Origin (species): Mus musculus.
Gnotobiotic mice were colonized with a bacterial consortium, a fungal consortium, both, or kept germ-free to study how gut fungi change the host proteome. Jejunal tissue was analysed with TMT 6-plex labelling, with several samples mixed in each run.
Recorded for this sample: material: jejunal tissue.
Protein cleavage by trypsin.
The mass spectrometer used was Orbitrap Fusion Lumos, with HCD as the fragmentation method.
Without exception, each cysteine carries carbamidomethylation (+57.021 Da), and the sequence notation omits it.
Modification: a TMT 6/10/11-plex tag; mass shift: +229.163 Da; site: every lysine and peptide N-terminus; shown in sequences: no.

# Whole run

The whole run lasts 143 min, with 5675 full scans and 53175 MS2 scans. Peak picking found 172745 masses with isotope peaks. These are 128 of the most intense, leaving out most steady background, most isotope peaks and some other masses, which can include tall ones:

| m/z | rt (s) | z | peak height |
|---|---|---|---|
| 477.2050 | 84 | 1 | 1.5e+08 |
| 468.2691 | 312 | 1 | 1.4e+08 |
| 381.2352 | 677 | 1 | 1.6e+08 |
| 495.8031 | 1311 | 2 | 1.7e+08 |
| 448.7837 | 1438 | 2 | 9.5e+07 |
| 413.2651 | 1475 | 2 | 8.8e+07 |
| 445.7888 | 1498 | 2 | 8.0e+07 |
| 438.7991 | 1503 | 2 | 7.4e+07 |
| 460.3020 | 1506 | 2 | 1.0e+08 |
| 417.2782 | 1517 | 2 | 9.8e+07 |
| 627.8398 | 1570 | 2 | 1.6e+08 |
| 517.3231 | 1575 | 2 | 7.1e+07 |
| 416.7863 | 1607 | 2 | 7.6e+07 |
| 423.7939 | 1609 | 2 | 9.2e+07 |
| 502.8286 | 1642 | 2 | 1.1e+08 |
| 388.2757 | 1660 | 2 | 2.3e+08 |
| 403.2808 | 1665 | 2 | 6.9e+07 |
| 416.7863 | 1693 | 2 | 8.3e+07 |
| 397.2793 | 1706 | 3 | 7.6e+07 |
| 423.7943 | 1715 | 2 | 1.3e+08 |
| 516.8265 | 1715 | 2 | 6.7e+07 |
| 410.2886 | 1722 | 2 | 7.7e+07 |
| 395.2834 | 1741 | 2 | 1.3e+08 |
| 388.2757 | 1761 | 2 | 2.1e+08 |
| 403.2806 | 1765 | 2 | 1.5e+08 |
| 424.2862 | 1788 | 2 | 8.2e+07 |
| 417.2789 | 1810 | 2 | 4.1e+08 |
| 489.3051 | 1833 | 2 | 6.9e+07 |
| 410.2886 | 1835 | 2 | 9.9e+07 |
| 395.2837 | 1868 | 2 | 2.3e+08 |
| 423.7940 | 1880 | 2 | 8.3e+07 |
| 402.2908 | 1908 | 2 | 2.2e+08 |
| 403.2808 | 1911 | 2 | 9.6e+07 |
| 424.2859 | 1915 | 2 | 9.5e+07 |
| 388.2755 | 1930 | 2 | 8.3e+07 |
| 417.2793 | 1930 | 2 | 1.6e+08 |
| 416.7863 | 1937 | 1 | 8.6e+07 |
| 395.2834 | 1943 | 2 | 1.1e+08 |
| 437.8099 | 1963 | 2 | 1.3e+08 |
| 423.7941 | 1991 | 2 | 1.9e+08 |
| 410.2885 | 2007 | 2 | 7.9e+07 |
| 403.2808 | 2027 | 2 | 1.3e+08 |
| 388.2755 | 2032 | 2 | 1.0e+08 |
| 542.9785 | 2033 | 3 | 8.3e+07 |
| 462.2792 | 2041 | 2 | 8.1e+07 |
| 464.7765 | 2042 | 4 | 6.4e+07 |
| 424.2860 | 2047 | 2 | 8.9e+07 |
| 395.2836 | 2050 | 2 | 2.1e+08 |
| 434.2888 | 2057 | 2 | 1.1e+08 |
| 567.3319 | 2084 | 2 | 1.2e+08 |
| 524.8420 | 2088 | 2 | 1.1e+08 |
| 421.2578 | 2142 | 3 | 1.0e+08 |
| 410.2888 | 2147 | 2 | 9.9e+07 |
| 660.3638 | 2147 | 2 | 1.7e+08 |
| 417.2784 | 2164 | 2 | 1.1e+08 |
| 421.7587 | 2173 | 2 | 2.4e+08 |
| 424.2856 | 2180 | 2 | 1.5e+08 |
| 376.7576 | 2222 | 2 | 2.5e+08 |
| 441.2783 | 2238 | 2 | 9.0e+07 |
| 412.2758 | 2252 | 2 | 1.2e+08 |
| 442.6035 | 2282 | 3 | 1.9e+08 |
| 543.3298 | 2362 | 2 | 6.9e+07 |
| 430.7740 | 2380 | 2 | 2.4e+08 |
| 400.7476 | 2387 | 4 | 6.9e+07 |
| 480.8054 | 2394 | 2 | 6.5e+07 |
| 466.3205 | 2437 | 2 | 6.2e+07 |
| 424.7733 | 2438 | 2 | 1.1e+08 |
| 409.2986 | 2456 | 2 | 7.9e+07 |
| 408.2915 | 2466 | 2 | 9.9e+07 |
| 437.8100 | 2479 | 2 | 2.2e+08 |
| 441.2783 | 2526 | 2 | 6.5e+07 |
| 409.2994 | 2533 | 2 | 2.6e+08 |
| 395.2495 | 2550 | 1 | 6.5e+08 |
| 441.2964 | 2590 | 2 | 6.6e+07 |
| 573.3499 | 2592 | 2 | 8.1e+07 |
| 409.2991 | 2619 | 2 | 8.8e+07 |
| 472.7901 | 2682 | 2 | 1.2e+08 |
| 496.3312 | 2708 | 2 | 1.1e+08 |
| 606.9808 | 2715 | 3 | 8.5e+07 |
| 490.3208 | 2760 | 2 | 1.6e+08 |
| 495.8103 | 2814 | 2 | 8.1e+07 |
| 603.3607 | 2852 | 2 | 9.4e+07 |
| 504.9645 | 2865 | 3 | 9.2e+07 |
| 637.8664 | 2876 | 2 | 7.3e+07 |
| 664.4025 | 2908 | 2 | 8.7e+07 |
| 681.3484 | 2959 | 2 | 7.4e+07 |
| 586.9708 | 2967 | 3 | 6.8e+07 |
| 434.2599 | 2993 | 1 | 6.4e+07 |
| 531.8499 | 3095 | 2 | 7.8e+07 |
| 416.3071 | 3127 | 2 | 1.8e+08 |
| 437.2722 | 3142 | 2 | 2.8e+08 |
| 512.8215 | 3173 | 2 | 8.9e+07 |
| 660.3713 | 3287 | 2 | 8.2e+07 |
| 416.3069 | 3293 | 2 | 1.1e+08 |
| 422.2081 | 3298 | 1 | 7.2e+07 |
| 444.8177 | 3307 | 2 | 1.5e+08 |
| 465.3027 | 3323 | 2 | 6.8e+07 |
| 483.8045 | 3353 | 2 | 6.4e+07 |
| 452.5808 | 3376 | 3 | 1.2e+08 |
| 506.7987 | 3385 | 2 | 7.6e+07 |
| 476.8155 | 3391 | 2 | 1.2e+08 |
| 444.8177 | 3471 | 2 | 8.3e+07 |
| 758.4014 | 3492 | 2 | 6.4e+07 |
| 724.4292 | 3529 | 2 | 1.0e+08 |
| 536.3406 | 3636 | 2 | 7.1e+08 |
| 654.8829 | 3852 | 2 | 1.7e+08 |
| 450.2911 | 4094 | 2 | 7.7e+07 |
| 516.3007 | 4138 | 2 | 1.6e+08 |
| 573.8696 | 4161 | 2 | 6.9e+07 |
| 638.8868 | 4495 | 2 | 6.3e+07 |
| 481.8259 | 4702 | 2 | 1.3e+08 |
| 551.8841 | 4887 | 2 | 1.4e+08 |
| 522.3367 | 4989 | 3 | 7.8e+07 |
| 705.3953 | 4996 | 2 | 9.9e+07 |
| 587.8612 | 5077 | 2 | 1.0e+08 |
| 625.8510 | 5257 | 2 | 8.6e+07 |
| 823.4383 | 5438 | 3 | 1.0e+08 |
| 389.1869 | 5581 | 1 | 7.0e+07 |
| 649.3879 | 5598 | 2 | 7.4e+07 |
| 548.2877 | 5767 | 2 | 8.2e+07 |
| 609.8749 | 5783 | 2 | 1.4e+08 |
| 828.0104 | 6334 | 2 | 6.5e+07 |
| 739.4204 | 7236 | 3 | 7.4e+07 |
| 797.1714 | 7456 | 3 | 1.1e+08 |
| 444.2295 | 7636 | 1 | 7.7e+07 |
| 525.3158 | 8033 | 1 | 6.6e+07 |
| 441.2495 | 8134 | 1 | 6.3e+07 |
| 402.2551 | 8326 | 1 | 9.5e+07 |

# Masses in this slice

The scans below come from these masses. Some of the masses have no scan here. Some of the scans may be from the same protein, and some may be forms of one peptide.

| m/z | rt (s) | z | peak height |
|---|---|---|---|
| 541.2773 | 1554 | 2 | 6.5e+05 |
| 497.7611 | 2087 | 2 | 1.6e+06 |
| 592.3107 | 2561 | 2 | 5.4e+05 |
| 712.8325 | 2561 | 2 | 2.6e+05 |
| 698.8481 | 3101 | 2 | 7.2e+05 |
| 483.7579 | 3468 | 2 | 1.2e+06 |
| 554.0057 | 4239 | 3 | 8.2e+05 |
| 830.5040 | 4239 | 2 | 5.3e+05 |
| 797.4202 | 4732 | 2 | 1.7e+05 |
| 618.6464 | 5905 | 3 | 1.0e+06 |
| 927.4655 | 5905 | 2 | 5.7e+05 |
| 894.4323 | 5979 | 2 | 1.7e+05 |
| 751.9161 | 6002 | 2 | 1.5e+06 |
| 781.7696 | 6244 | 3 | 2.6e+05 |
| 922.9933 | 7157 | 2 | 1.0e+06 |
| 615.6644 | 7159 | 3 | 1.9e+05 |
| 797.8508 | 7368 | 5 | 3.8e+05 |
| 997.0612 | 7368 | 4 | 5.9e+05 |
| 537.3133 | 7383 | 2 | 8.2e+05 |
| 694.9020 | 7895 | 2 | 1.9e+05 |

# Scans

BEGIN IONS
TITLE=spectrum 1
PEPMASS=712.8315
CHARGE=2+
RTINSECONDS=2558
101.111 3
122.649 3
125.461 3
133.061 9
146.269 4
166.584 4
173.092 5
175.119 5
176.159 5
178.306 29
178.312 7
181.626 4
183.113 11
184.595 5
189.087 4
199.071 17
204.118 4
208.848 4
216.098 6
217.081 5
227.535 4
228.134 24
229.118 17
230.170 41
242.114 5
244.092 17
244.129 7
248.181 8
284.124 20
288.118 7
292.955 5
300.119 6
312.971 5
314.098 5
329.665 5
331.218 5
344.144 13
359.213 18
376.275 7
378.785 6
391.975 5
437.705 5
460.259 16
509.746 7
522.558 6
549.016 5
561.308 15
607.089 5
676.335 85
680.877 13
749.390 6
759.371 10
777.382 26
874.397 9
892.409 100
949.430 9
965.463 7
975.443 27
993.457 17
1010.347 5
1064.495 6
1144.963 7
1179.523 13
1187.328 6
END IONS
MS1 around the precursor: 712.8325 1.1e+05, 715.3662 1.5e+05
Sequences that fit:
  ETTDTDTADQV | confident
From: Alpha-actinin-4 (Actn4, P57780)
Fragment matches: 892.409 [b6] | 676.335 [b4] | 230.170 [tag ion] | 975.443 [b7-H2O] | 777.382 [b5] | 228.134 [y2-H2O] | 359.213 [b1] | 993.457 [b7] | 244.092 [int. DQ] | 229.118 [y2-NH3] | 199.071 [int. TD-H2O] | 460.259 [b2] | 561.308 [b3] | 1179.523 [b9] | 344.144 [y3-NH3] | 759.371 [b5-H2O] | 874.397 [b6-H2O] | 288.118 [int. DTA] | 965.463 [a7] | 1064.495 [b8] | 749.390 [a5] | 216.098 [int. DQ-CO] | 173.092 [int. TA] | 331.218 [a1] | 217.081 [int. TD] | 189.087 [int. TD-CO]

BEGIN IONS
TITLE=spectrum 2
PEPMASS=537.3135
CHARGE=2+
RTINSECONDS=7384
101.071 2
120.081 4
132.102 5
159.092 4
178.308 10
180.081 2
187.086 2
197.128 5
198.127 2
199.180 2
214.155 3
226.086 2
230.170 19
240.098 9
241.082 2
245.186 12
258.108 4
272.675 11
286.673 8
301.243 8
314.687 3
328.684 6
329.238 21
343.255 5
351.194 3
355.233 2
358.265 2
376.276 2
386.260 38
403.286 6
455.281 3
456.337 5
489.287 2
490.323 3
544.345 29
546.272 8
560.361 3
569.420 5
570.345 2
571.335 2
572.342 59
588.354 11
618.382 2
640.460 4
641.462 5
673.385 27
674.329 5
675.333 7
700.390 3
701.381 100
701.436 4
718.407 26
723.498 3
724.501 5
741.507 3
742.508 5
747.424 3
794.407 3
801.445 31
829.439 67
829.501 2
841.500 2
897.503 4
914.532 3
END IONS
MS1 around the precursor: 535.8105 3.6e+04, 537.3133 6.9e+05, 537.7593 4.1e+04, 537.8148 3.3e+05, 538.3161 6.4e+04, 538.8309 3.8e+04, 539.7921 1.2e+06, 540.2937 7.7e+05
Sequences that fit:
  VGWEQLL | confident
From: Alpha-actinin-4 (Actn4, P57780) (or a close relative)
Fragment matches: 701.381 [b4] | 829.439 [b5] | 572.342 [b3] | 386.260 [b2] | 801.445 [a5] | 544.345 [a3] | 673.385 [a4] | 329.238 [b1] | 230.170 [tag ion] | 245.186 [y2] | 240.098 [int. EQ-H2O] | 301.243 [a1] | 132.102 [y1] | 258.108 [int. EQ] | 159.092 [imm W] | 101.071 [imm Q] | 355.233 [y3-H2O] | 358.265 [a2]

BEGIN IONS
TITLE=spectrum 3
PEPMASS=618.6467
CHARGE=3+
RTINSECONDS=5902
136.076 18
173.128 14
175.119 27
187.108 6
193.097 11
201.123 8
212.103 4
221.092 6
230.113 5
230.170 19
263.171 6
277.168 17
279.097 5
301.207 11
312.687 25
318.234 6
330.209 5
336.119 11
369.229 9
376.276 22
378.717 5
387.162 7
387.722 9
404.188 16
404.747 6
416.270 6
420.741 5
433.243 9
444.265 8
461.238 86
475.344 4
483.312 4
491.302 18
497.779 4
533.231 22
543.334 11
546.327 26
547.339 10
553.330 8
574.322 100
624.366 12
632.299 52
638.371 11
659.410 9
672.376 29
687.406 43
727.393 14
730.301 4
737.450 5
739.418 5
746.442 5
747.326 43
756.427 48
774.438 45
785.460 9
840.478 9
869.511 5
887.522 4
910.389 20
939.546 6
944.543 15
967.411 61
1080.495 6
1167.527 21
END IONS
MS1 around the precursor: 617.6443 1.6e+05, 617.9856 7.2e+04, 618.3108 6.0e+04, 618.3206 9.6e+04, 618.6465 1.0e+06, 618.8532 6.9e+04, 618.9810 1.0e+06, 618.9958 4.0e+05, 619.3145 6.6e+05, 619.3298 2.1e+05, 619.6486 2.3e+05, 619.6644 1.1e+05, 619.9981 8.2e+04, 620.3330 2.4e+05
Sequences that fit:
  ACLISLGYDVENDR | confident
From: Alpha-actinin-4 (Actn4, P57780)
Fragment matches: 574.322 [b3] | 461.238 [b2] | 967.411 [y8] | 632.299 [y5] | 756.427 [b5-H2O] | 774.438 [b5] | 687.406 [b4] | 747.326 [y6] | 175.119 [y1] | 546.327 [a3] | 533.231 [y4] | 1167.527 [y10] | 910.389 [y7] | 230.170 [tag ion] | 136.076 [imm Y] | 404.188 [y3] | 944.543 [b7] | 173.128 [int. IS-CO] | 301.207 [b1] | 193.097 [int. GY-CO] | 336.119 [int. GYD] | 433.243 [a2] | 659.410 [a4] | 201.123 [int. IS] | 387.162 [y3-NH3] | 1080.495 [y9] | 221.092 [int. GY] | 869.511 [b6-H2O] | 746.442 [a5] | 279.097 [int. YD] | 730.301 [y6-NH3] | 887.522 [b6]
Probably co-isolated: DVVELTDDTFDK (3+, m/z 619.00): 376.276 [y1] | 444.265 [b2] | 491.302 [y2] | 543.334 [b3] | 638.371 [y3] | 672.376 [b4] | 739.418 [y4] | 785.460 [b5]

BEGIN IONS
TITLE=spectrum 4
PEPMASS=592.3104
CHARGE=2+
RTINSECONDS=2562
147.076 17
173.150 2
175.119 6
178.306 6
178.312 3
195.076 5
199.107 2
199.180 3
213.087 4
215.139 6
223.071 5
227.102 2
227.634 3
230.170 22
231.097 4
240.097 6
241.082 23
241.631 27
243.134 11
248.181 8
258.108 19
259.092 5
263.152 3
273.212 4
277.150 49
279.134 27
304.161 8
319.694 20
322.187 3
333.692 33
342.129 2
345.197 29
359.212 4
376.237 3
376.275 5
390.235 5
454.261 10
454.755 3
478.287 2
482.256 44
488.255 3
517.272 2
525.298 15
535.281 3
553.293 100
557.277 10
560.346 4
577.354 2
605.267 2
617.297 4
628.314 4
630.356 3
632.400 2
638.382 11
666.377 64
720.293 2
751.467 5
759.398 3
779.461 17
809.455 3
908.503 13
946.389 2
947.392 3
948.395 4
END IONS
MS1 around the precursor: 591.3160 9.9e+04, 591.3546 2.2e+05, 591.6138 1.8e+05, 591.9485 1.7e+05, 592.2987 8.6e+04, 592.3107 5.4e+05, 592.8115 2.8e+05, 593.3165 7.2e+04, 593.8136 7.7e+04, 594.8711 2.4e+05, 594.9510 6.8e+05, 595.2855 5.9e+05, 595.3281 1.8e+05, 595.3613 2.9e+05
Sequences that fit:
  DHALLEEQ | confident
From: Alpha-actinin-4 (Actn4, P57780)
Fragment matches: 553.293 [b3] | 666.377 [b4] | 482.256 [b2] | 333.692 [b4 2+] | 345.197 [b1] | 230.170 [tag ion] | 258.108 [y2-H2O] | 147.076 [y1] | 779.461 [b5] | 525.298 [a3] | 908.503 [b6] | 243.134 [int. LE] | 638.382 [a4] | 454.261 [a2] | 215.139 [int. LE-CO] | 390.235 [b5 2+] | 259.092 [y2-NH3] | 751.467 [a5] | 454.755 [b6 2+] | 535.281 [b3-H2O] | 322.187 [int. HAL]

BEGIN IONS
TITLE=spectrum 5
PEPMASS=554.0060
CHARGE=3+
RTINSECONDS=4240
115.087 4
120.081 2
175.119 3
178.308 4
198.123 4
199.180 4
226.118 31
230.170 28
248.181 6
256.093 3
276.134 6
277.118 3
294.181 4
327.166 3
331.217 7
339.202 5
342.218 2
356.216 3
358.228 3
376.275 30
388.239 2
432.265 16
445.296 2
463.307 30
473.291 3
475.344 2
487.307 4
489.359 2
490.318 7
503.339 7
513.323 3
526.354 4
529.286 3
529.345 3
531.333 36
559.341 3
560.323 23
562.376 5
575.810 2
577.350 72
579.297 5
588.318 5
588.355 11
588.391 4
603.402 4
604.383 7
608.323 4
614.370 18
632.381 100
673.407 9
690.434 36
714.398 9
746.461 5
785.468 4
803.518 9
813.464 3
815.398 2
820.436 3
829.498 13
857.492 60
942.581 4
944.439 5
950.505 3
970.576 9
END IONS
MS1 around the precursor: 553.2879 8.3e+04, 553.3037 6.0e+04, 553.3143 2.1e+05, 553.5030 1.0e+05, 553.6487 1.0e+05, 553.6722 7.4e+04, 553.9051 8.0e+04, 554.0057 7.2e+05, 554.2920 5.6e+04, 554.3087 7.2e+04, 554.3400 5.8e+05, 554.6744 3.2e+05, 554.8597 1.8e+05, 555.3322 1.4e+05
Sequences that fit:
  TTVTPQIINSK | confident
From: Alpha-actinin-4 (Actn4, P57780)
Fragment matches: 632.381 [b4] | 577.350 [y3] | 857.492 [b6] | 690.434 [y4] | 531.333 [b3] | 226.118 [int. PQ] | 463.307 [y2] | 376.275 [y1] | 230.170 [tag ion] | 560.323 [y3-NH3] | 614.370 [b4-H2O] | 432.265 [b2] | 829.498 [a6] | 803.518 [y5] | 673.407 [y4-NH3] | 970.576 [b7] | 503.339 [a3] | 331.217 [b1] | 604.383 [a4] | 339.202 [int. PQI] | 198.123 [int. PQ-CO] | 942.581 [a7] | 513.323 [b3-H2O] | 559.341 [y3-H2O] | 327.166 [int. TPQ] | 445.296 [y2-H2O]

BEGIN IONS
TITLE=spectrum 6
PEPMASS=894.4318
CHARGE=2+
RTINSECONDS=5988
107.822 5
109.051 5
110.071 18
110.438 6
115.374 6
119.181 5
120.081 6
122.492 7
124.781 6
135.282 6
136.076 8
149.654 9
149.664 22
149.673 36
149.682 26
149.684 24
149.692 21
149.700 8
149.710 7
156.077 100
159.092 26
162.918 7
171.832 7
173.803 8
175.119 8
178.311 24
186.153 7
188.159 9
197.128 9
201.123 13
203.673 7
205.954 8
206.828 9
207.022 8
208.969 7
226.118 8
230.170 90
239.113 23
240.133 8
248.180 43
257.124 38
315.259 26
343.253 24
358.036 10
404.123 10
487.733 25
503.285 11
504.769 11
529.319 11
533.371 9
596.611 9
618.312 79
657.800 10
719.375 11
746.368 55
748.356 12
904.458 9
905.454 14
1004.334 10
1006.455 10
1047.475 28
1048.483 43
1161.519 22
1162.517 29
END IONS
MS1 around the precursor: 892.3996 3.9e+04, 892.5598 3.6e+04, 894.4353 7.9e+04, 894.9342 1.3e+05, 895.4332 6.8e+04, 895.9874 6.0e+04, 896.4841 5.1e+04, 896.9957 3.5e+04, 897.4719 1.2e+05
Sequences that fit:
  ICDQWDNLGSLTH | confident
From: Alpha-actinin-4 (Actn4, P57780)
Fragment matches: 156.077 [y1] | 230.170 [tag ion] | 618.312 [b3] | 746.368 [b4] | 257.124 [y2] | 1162.517 [b7 isotope] | 1047.475 [b6] | 159.092 [imm W] | 315.259 [a1] | 343.253 [b1] | 239.113 [y2-H2O] | 1161.519 [b7] | 110.071 [imm H] | 503.285 [b2] | 404.123 [int. CDQ]

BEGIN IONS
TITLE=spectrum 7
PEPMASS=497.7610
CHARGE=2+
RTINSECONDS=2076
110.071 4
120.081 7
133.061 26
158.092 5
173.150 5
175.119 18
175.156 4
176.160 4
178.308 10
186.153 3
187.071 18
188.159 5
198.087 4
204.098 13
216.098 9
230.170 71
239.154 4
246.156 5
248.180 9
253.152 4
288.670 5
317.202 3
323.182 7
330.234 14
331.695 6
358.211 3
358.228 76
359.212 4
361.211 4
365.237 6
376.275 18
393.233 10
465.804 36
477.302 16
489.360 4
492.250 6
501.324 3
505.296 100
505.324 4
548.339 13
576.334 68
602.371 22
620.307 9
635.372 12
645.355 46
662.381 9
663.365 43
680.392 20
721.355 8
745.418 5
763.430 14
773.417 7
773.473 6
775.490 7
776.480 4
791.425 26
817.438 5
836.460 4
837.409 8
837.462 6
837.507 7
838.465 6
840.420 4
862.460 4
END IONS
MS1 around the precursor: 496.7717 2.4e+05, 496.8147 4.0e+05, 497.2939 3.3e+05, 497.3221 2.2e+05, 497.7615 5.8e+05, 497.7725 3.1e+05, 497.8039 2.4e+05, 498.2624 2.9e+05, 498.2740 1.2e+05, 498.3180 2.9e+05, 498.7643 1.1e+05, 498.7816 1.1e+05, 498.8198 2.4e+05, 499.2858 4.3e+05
Sequences that fit:
  QFASQAN | confident
From: Alpha-actinin-4 (Actn4, P57780)
Fragment matches: 505.296 [b2] | 358.228 [b1] | 230.170 [tag ion] | 576.334 [b3] | 645.355 [b4-H2O] | 663.365 [b4] | 791.425 [b5] | 133.061 [y1] | 187.071 [y2-NH3] | 477.302 [a2] | 330.234 [a1] | 763.430 [a5] | 548.339 [a3] | 204.098 [y2] | 635.372 [a4] | 216.098 [int. SQ] | 120.081 [imm F] | 773.417 [b5-H2O] | 198.087 [int. SQ-H2O] | 862.460 [b6]

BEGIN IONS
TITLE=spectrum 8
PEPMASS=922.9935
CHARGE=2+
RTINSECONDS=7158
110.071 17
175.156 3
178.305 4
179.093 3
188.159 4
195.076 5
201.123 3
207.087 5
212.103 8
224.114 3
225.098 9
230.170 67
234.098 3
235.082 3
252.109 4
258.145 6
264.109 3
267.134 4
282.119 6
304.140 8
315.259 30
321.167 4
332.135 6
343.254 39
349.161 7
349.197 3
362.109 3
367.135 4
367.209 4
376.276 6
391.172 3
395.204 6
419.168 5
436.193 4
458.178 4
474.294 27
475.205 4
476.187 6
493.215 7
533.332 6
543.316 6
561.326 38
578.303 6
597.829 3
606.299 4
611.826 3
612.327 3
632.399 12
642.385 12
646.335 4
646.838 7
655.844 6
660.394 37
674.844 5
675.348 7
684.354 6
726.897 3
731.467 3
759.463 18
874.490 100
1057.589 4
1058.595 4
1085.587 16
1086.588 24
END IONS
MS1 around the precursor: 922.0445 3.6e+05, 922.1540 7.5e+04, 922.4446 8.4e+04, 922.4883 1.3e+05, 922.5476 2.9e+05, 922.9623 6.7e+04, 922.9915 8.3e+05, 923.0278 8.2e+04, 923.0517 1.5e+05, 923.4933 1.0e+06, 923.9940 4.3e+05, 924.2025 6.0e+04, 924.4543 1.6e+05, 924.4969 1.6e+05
Sequences that fit:
  IMSVVDPNHSGLVTF | confident
From: Alpha-actinin-4 (Actn4, P57780)
Fragment matches: 874.490 [b6] | 230.170 [tag ion] | 343.254 [b1] | 561.326 [b3] | 660.394 [b4] | 315.259 [a1] | 474.294 [b2] | 759.463 [b5] | 110.071 [imm H] | 1085.587 [b8] | 632.399 [a4] | 642.385 [b4-H2O] | 225.098 [int. HS] | 212.103 [int. PN] | 675.348 [b11-H2O 2+ isotope] | 493.215 [int. PNHSG] | 349.161 [int. PNH] | 543.316 [b3-H2O] | 533.332 [a3] | 258.145 [int. SGL] | 395.204 [int. HSGL] | 282.119 [int. HSG] | 207.087 [int. HS-H2O] | 674.844 [b11-H2O 2+] | 1058.595 [a8 isotope] | 252.109 [int. NH] | 646.335 [b10-H2O 2+] | 606.299 [int. PNHSGL] | 436.193 [int. PNHS] | 1057.589 [a8] | 267.134 [y2] | 224.114 [int. NH-CO] | 731.467 [a5] | 612.327 [b9 2+ isotope] | 201.123 [int. VT] | 611.826 [b9 2+] | 264.109 [int. HSG-H2O]

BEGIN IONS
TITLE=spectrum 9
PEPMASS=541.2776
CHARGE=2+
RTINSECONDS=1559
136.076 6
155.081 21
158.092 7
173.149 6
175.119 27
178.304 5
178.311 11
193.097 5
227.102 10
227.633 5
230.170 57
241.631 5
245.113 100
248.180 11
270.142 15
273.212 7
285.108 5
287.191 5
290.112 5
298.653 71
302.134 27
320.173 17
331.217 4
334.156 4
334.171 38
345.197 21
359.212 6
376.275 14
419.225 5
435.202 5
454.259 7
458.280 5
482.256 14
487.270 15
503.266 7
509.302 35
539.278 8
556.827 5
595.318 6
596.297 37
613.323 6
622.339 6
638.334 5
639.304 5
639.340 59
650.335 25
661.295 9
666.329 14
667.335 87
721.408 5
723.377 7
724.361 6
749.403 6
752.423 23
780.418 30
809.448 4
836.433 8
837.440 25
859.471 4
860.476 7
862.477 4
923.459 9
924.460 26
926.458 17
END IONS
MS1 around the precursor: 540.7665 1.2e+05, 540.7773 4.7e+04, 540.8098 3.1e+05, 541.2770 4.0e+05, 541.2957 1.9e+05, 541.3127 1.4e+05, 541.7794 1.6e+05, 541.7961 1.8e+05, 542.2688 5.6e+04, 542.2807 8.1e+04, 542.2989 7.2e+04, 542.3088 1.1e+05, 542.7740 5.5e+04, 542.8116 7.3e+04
Sequences that fit:
  DHGGALGPE | confident
From: Alpha-actinin-4 (Actn4, P57780)
Fragment matches: 245.113 [y2] | 667.335 [b5] | 298.653 [b4 2+] | 639.340 [a5] | 230.170 [tag ion] | 334.171 [b5 2+] | 596.297 [b4] | 780.418 [b6] | 302.134 [y3] | 837.440 [b7] | 752.423 [a6] | 155.081 [int. GP] | 345.197 [b1] | 482.256 [b2] | 227.102 [y2-H2O] | 539.278 [b3] | 454.259 [a2] | 419.225 [b7 2+] | 809.448 [a7]

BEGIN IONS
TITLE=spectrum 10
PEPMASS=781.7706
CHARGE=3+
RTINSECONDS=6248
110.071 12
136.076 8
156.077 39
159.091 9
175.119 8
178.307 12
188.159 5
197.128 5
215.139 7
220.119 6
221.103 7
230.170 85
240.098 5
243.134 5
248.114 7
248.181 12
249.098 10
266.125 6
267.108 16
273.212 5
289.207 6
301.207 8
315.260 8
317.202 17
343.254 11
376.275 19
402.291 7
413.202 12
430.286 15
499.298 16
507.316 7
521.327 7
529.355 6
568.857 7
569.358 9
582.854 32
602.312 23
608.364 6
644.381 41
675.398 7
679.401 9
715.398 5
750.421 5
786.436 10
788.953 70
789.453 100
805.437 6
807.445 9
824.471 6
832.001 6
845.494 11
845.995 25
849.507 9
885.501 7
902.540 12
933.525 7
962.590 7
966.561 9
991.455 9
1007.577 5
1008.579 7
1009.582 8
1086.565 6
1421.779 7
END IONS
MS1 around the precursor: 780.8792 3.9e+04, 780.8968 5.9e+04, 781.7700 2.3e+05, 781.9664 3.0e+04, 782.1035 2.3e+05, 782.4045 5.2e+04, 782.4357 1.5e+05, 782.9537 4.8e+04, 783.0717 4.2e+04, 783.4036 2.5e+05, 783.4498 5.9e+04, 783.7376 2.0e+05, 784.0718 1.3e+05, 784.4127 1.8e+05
Sequences that fit:
  SIVDYKPSLDLLEQQH | confident
From: Alpha-actinin-4 (Actn4, P57780)
Fragment matches: 789.453 [b10 2+ isotope] | 230.170 [tag ion] | 788.953 [b10 2+] | 644.381 [b4] | 156.077 [y1] | 582.854 [b6 2+] | 317.202 [b1] | 267.108 [y2-NH3] | 430.286 [b2] | 110.071 [imm H] | 413.202 [int. PSLD] | 845.494 [b11 2+] | 807.445 [b5] | 966.561 [b13 2+] | 136.076 [imm Y] | 402.291 [a2] | 529.355 [b3] | 266.125 [y2-H2O] | 289.207 [a1]

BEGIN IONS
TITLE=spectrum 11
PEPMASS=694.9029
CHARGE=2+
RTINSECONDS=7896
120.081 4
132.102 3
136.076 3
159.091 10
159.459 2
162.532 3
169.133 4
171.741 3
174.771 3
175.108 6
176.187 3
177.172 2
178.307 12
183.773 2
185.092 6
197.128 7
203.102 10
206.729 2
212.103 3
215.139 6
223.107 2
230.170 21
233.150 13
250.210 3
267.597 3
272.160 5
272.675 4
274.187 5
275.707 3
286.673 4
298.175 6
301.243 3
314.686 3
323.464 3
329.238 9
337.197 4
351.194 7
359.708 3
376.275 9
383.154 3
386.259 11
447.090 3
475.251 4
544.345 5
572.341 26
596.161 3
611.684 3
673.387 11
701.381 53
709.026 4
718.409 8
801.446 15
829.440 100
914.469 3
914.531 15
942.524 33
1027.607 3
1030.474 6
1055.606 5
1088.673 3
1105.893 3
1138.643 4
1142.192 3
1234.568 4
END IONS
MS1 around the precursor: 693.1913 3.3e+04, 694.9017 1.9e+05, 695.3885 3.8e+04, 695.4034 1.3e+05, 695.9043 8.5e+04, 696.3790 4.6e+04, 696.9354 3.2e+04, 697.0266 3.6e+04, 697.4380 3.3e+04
Against scan 2, this peptide measures about 315.18 Da heavier. Shared peaks include that scan's b1, b2, b3, b4, b5 and y1.
Sequences that fit:
  VGWEQLLTTI | confident
From: Alpha-actinin-4 (Actn4, P57780) (or a close relative)
Fragment matches: 829.440 [b5] | 701.381 [b4] | 942.524 [b6] | 572.341 [b3] | 230.170 [tag ion] | 801.446 [a5] | 914.531 [a6] | 233.150 [y2] | 673.387 [a4] | 386.259 [b2] | 159.091 [imm W] | 203.102 [int. TT] | 329.238 [b1] | 175.108 [int. TT-CO] | 185.092 [int. TT-H2O] | 215.139 [y2-H2O] | 1055.606 [b7] | 544.345 [a3] | 1138.643 [b8-H2O] | 1027.607 [a7] | 301.243 [a1] | 132.102 [y1]

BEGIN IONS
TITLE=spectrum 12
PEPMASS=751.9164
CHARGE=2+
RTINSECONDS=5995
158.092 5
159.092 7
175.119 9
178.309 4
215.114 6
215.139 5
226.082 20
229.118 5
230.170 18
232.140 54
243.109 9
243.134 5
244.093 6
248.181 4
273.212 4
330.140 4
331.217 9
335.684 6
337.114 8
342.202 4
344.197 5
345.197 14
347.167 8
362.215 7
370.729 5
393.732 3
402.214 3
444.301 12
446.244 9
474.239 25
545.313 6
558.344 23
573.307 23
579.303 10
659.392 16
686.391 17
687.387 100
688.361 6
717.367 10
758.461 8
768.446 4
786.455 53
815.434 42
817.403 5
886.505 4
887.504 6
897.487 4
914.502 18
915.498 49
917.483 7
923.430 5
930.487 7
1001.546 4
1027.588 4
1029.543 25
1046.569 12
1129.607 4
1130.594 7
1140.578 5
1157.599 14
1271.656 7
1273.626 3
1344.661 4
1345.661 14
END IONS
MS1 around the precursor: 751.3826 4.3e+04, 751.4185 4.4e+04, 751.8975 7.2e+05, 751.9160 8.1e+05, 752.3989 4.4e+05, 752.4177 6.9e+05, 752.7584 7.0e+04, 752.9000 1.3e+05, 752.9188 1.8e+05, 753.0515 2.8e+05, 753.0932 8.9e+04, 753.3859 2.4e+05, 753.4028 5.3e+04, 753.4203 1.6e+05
Sequences that fit:
  TINEVENQILT | confident
From: Alpha-actinin-4 (Actn4, P57780) (or a close relative)
Fragment matches: 687.387 [b4] | 786.455 [b5] | 915.498 [b6] | 1029.543 [b7] | 558.344 [b3] | 230.170 [tag ion] | 659.392 [a4] | 1157.599 [b8] | 444.301 [b2] | 331.217 [b1] | 758.461 [a5] | 887.504 [a6] | 215.139 [y2-H2O] | 1140.578 [b8-NH3] | 768.446 [b5-H2O] | 1129.607 [a8] | 1001.546 [a7] | 897.487 [b6-H2O]

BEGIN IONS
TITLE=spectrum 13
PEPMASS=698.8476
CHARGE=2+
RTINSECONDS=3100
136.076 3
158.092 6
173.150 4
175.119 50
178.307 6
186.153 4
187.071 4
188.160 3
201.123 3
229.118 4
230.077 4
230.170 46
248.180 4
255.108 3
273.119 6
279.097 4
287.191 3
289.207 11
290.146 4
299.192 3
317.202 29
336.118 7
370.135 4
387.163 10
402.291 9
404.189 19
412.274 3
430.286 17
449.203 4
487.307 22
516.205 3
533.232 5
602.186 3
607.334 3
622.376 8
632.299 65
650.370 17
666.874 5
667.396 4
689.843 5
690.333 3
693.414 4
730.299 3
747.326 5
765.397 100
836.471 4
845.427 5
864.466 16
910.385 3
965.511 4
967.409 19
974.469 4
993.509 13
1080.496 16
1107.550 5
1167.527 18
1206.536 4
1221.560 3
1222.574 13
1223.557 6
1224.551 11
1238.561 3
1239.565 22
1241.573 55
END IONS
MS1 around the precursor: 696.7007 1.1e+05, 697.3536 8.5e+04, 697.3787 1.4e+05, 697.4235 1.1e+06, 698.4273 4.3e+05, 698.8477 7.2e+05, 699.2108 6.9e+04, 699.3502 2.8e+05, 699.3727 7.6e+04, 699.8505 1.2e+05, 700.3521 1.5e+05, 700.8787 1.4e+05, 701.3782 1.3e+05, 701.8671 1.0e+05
Relative to scan 3, the neutral mass is about 457.24 Da lighter. Shared peaks include scan 3's y1, y3, y4, y5, y6, y7, y8 and y9. Moved by the same mass: scan 3's b5 to 317.202 (b1 here), b6 to 430.286 (b2 here), b7 to 487.307 (b3 here).
Sequences that fit:
  SLGYDVENDR | confident
From: Alpha-actinin-4 (Actn4, P57780)
Fragment matches: 765.397 [b5] | 632.299 [y5] | 175.119 [y1] | 230.170 [tag ion] | 317.202 [b1] | 487.307 [b3] | 967.409 [y8] | 404.189 [y3] | 650.370 [b4] | 430.286 [b2] | 864.466 [b6] | 1080.496 [y9] | 993.509 [b7] | 1222.574 [b9] | 289.207 [a1] | 387.163 [y3-NH3] | 402.291 [a2] | 622.376 [a4] | 336.118 [int. GYD] | 273.119 [y2-NH3] | 158.092 [y1-NH3] | 747.326 [y6] | 533.232 [y4] | 689.843 [precursor-H2O 2+] | 1107.550 [b8] | 230.077 [int. ND] | 290.146 [y2] | 836.471 [a6] | 449.203 [int. LGYD] | 279.097 [int. YD] | 229.118 [int. VE] | 965.511 [a7] | 910.385 [y7] | 690.333 [precursor-NH3 2+] | 201.123 [int. VE-CO] | 516.205 [y4-NH3] | 136.076 [imm Y] | 412.274 [b2-H2O] | 730.299 [y6-NH3]

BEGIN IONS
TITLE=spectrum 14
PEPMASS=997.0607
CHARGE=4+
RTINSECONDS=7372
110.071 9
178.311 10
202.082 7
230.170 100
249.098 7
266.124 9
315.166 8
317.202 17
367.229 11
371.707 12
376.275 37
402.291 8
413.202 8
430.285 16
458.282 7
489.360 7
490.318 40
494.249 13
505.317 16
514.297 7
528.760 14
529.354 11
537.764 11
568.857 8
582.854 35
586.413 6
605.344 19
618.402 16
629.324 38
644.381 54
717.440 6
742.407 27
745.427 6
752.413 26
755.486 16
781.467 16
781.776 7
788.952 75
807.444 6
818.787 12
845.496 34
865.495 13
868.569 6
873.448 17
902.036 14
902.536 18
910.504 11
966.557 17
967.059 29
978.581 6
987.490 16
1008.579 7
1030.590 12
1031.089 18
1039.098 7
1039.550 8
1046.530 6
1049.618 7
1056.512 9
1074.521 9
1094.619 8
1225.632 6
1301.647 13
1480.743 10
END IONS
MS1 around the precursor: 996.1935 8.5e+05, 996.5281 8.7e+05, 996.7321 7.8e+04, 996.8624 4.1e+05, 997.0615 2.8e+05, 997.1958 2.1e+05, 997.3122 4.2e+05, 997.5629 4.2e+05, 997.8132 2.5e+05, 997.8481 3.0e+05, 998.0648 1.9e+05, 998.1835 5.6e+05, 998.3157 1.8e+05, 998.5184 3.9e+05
Relative to scan 10, this peptide measures about 1641.92 Da heavier. The peaks in common include scan 10's b2, b3, b4, b5, b6 2+, b10 2+, b11 2+ and b13 2+.
Sequences that fit:
  SIVDYKPSLDLLEQQHQLIQEALIFDNK | confident
From: Alpha-actinin-4 (Actn4, P57780)
Fragment matches: 230.170 [tag ion] | 788.952 [b10 2+] | 644.381 [b4] | 490.318 [y2] | 376.275 [y1] | 582.854 [b6 2+] | 845.496 [b11 2+] | 967.059 [b13 2+ isotope] | 752.413 [y4] | 605.344 [y3] | 1031.089 [b14 2+ isotope] | 902.536 [b12 2+ isotope] | 317.202 [b1] | 966.557 [b13 2+] | 430.285 [b2] | 902.036 [b12 2+] | 865.495 [y5] | 1030.590 [b14 2+] | 529.354 [b3] | 266.124 [int. QH] | 110.071 [imm H] | 1094.619 [b15 2+] | 402.291 [a2] | 413.202 [int. PSLD] | 1049.618 [y7] | 807.444 [b5] | 978.581 [y6]

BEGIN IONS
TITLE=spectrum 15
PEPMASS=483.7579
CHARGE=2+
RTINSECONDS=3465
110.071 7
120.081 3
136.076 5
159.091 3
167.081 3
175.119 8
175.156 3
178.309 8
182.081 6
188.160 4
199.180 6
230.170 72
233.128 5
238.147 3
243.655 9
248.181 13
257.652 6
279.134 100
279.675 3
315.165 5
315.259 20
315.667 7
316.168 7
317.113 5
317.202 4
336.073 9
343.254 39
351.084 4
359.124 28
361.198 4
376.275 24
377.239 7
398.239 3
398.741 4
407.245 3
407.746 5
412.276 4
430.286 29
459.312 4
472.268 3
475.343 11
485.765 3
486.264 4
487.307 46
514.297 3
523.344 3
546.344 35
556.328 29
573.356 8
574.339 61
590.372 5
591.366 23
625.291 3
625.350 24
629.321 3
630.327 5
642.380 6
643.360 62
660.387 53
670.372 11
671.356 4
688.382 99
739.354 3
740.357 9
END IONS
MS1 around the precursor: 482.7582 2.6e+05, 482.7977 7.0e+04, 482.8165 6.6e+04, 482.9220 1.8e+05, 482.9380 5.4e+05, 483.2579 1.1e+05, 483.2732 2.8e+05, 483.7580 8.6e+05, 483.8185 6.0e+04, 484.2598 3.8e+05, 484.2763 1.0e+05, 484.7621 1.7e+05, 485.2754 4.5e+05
Sequences that fit:
  LSGSNPY | confident
From: Alpha-actinin-4 (Actn4, P57780)
Fragment matches: 279.134 [y2] | 688.382 [b5] | 230.170 [tag ion] | 574.339 [b4] | 660.387 [a5] | 487.307 [b3] | 343.254 [b1] | 546.344 [a4] | 556.328 [b4-H2O] | 430.286 [b2] | 315.259 [a1] | 670.372 [b5-H2O] | 182.081 [y1] | 136.076 [imm Y] | 671.356 [b5-NH3] | 412.276 [b2-H2O] | 459.312 [a3]

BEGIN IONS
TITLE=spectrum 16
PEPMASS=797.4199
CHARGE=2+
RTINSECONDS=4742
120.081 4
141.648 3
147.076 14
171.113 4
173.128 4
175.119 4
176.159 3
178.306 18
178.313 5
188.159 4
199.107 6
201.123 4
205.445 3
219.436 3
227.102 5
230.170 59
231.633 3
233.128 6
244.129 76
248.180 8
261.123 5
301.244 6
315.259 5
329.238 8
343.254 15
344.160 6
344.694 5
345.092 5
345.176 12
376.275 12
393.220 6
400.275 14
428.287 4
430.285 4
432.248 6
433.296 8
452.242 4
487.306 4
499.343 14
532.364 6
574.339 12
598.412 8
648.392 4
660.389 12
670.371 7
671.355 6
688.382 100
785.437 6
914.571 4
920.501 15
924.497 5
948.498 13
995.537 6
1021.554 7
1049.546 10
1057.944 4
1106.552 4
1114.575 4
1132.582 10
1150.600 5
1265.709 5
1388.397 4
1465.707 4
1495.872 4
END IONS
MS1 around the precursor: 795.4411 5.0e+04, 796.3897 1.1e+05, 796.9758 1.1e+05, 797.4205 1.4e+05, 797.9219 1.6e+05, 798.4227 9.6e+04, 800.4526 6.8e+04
Compared with scan 15, the neutral mass is about 627.32 Da heavier. Shared peaks include scan 15's b1, b2, b3, b4 and b5.
Sequences that fit:
  LSGSNPYTTVTPQ | confident
From: Alpha-actinin-4 (Actn4, P57780)
Fragment matches: 688.382 [b5] | 244.129 [y2] | 230.170 [tag ion] | 343.254 [b1] | 920.501 [a7] | 147.076 [y1] | 948.498 [b7] | 660.389 [a5] | 345.176 [y3] | 574.339 [b4] | 1132.582 [b9-H2O] | 1049.546 [b8] | 670.371 [b5-H2O] | 1021.554 [a8] | 671.355 [b5-NH3] | 233.128 [int. PY-CO] | 199.107 [int. TP] | 785.437 [b6] | 1150.600 [b9] | 227.102 [y2-NH3] | 261.123 [int. PY] | 315.259 [a1] | 201.123 [int. TV] | 487.306 [b3] | 171.113 [int. TP-CO] | 430.285 [b2] | 173.128 [int. TV-CO]

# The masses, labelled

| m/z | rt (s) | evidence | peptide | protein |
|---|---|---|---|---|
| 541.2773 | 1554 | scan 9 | DHGGALGPE | Actn4 |
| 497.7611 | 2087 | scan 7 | QFASQAN | Actn4 |
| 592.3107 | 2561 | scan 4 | DHALLEEQ | Actn4 |
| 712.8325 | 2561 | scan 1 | ETTDTDTADQV | Actn4 |
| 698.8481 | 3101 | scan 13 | SLGYDVENDR | Actn4 |
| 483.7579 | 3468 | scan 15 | LSGSNPY | Actn4 |
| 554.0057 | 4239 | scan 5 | TTVTPQIINSK | Actn4 |
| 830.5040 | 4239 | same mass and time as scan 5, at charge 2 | TTVTPQIINSK | Actn4 |
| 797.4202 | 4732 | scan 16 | LSGSNPYTTVTPQ | Actn4 |
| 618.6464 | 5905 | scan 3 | ACLISLGYDVENDR | Actn4 |
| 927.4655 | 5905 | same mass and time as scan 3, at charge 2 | ACLISLGYDVENDR | Actn4 |
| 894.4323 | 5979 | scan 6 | ICDQWDNLGSLTH | Actn4 |
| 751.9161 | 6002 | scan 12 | TINEVENQILT | Actn4 (or a close relative) |
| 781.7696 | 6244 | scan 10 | SIVDYKPSLDLLEQQH | Actn4 |
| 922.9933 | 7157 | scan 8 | IMSVVDPNHSGLVTF | Actn4 |
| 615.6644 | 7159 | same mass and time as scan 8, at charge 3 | IMSVVDPNHSGLVTF | Actn4 |
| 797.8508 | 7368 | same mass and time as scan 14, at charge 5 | SIVDYKPSLDLLEQQHQLIQEALIFDNK | Actn4 |
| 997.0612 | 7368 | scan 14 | SIVDYKPSLDLLEQQHQLIQEALIFDNK | Actn4 |
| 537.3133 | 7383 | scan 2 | VGWEQLL | Actn4 (or a close relative) |
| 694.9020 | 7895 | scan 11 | VGWEQLLTTI | Actn4 (or a close relative) |

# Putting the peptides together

- Scans 1, 2, 3, 4, 5, 6, 7, 8, 9, 10, 11, 12, 13, 14, 15 and 16: 16 peptides of Alpha-actinin-4 (Actn4, P57780). These scans cover residues 499-511, 606-623, 635-642, 654-660, 697-724, 735-744, 747-757, 781-789, 793-806, 815-829 and 839-849 of its 912 residues. 3 of the peptides could also come from a close relative.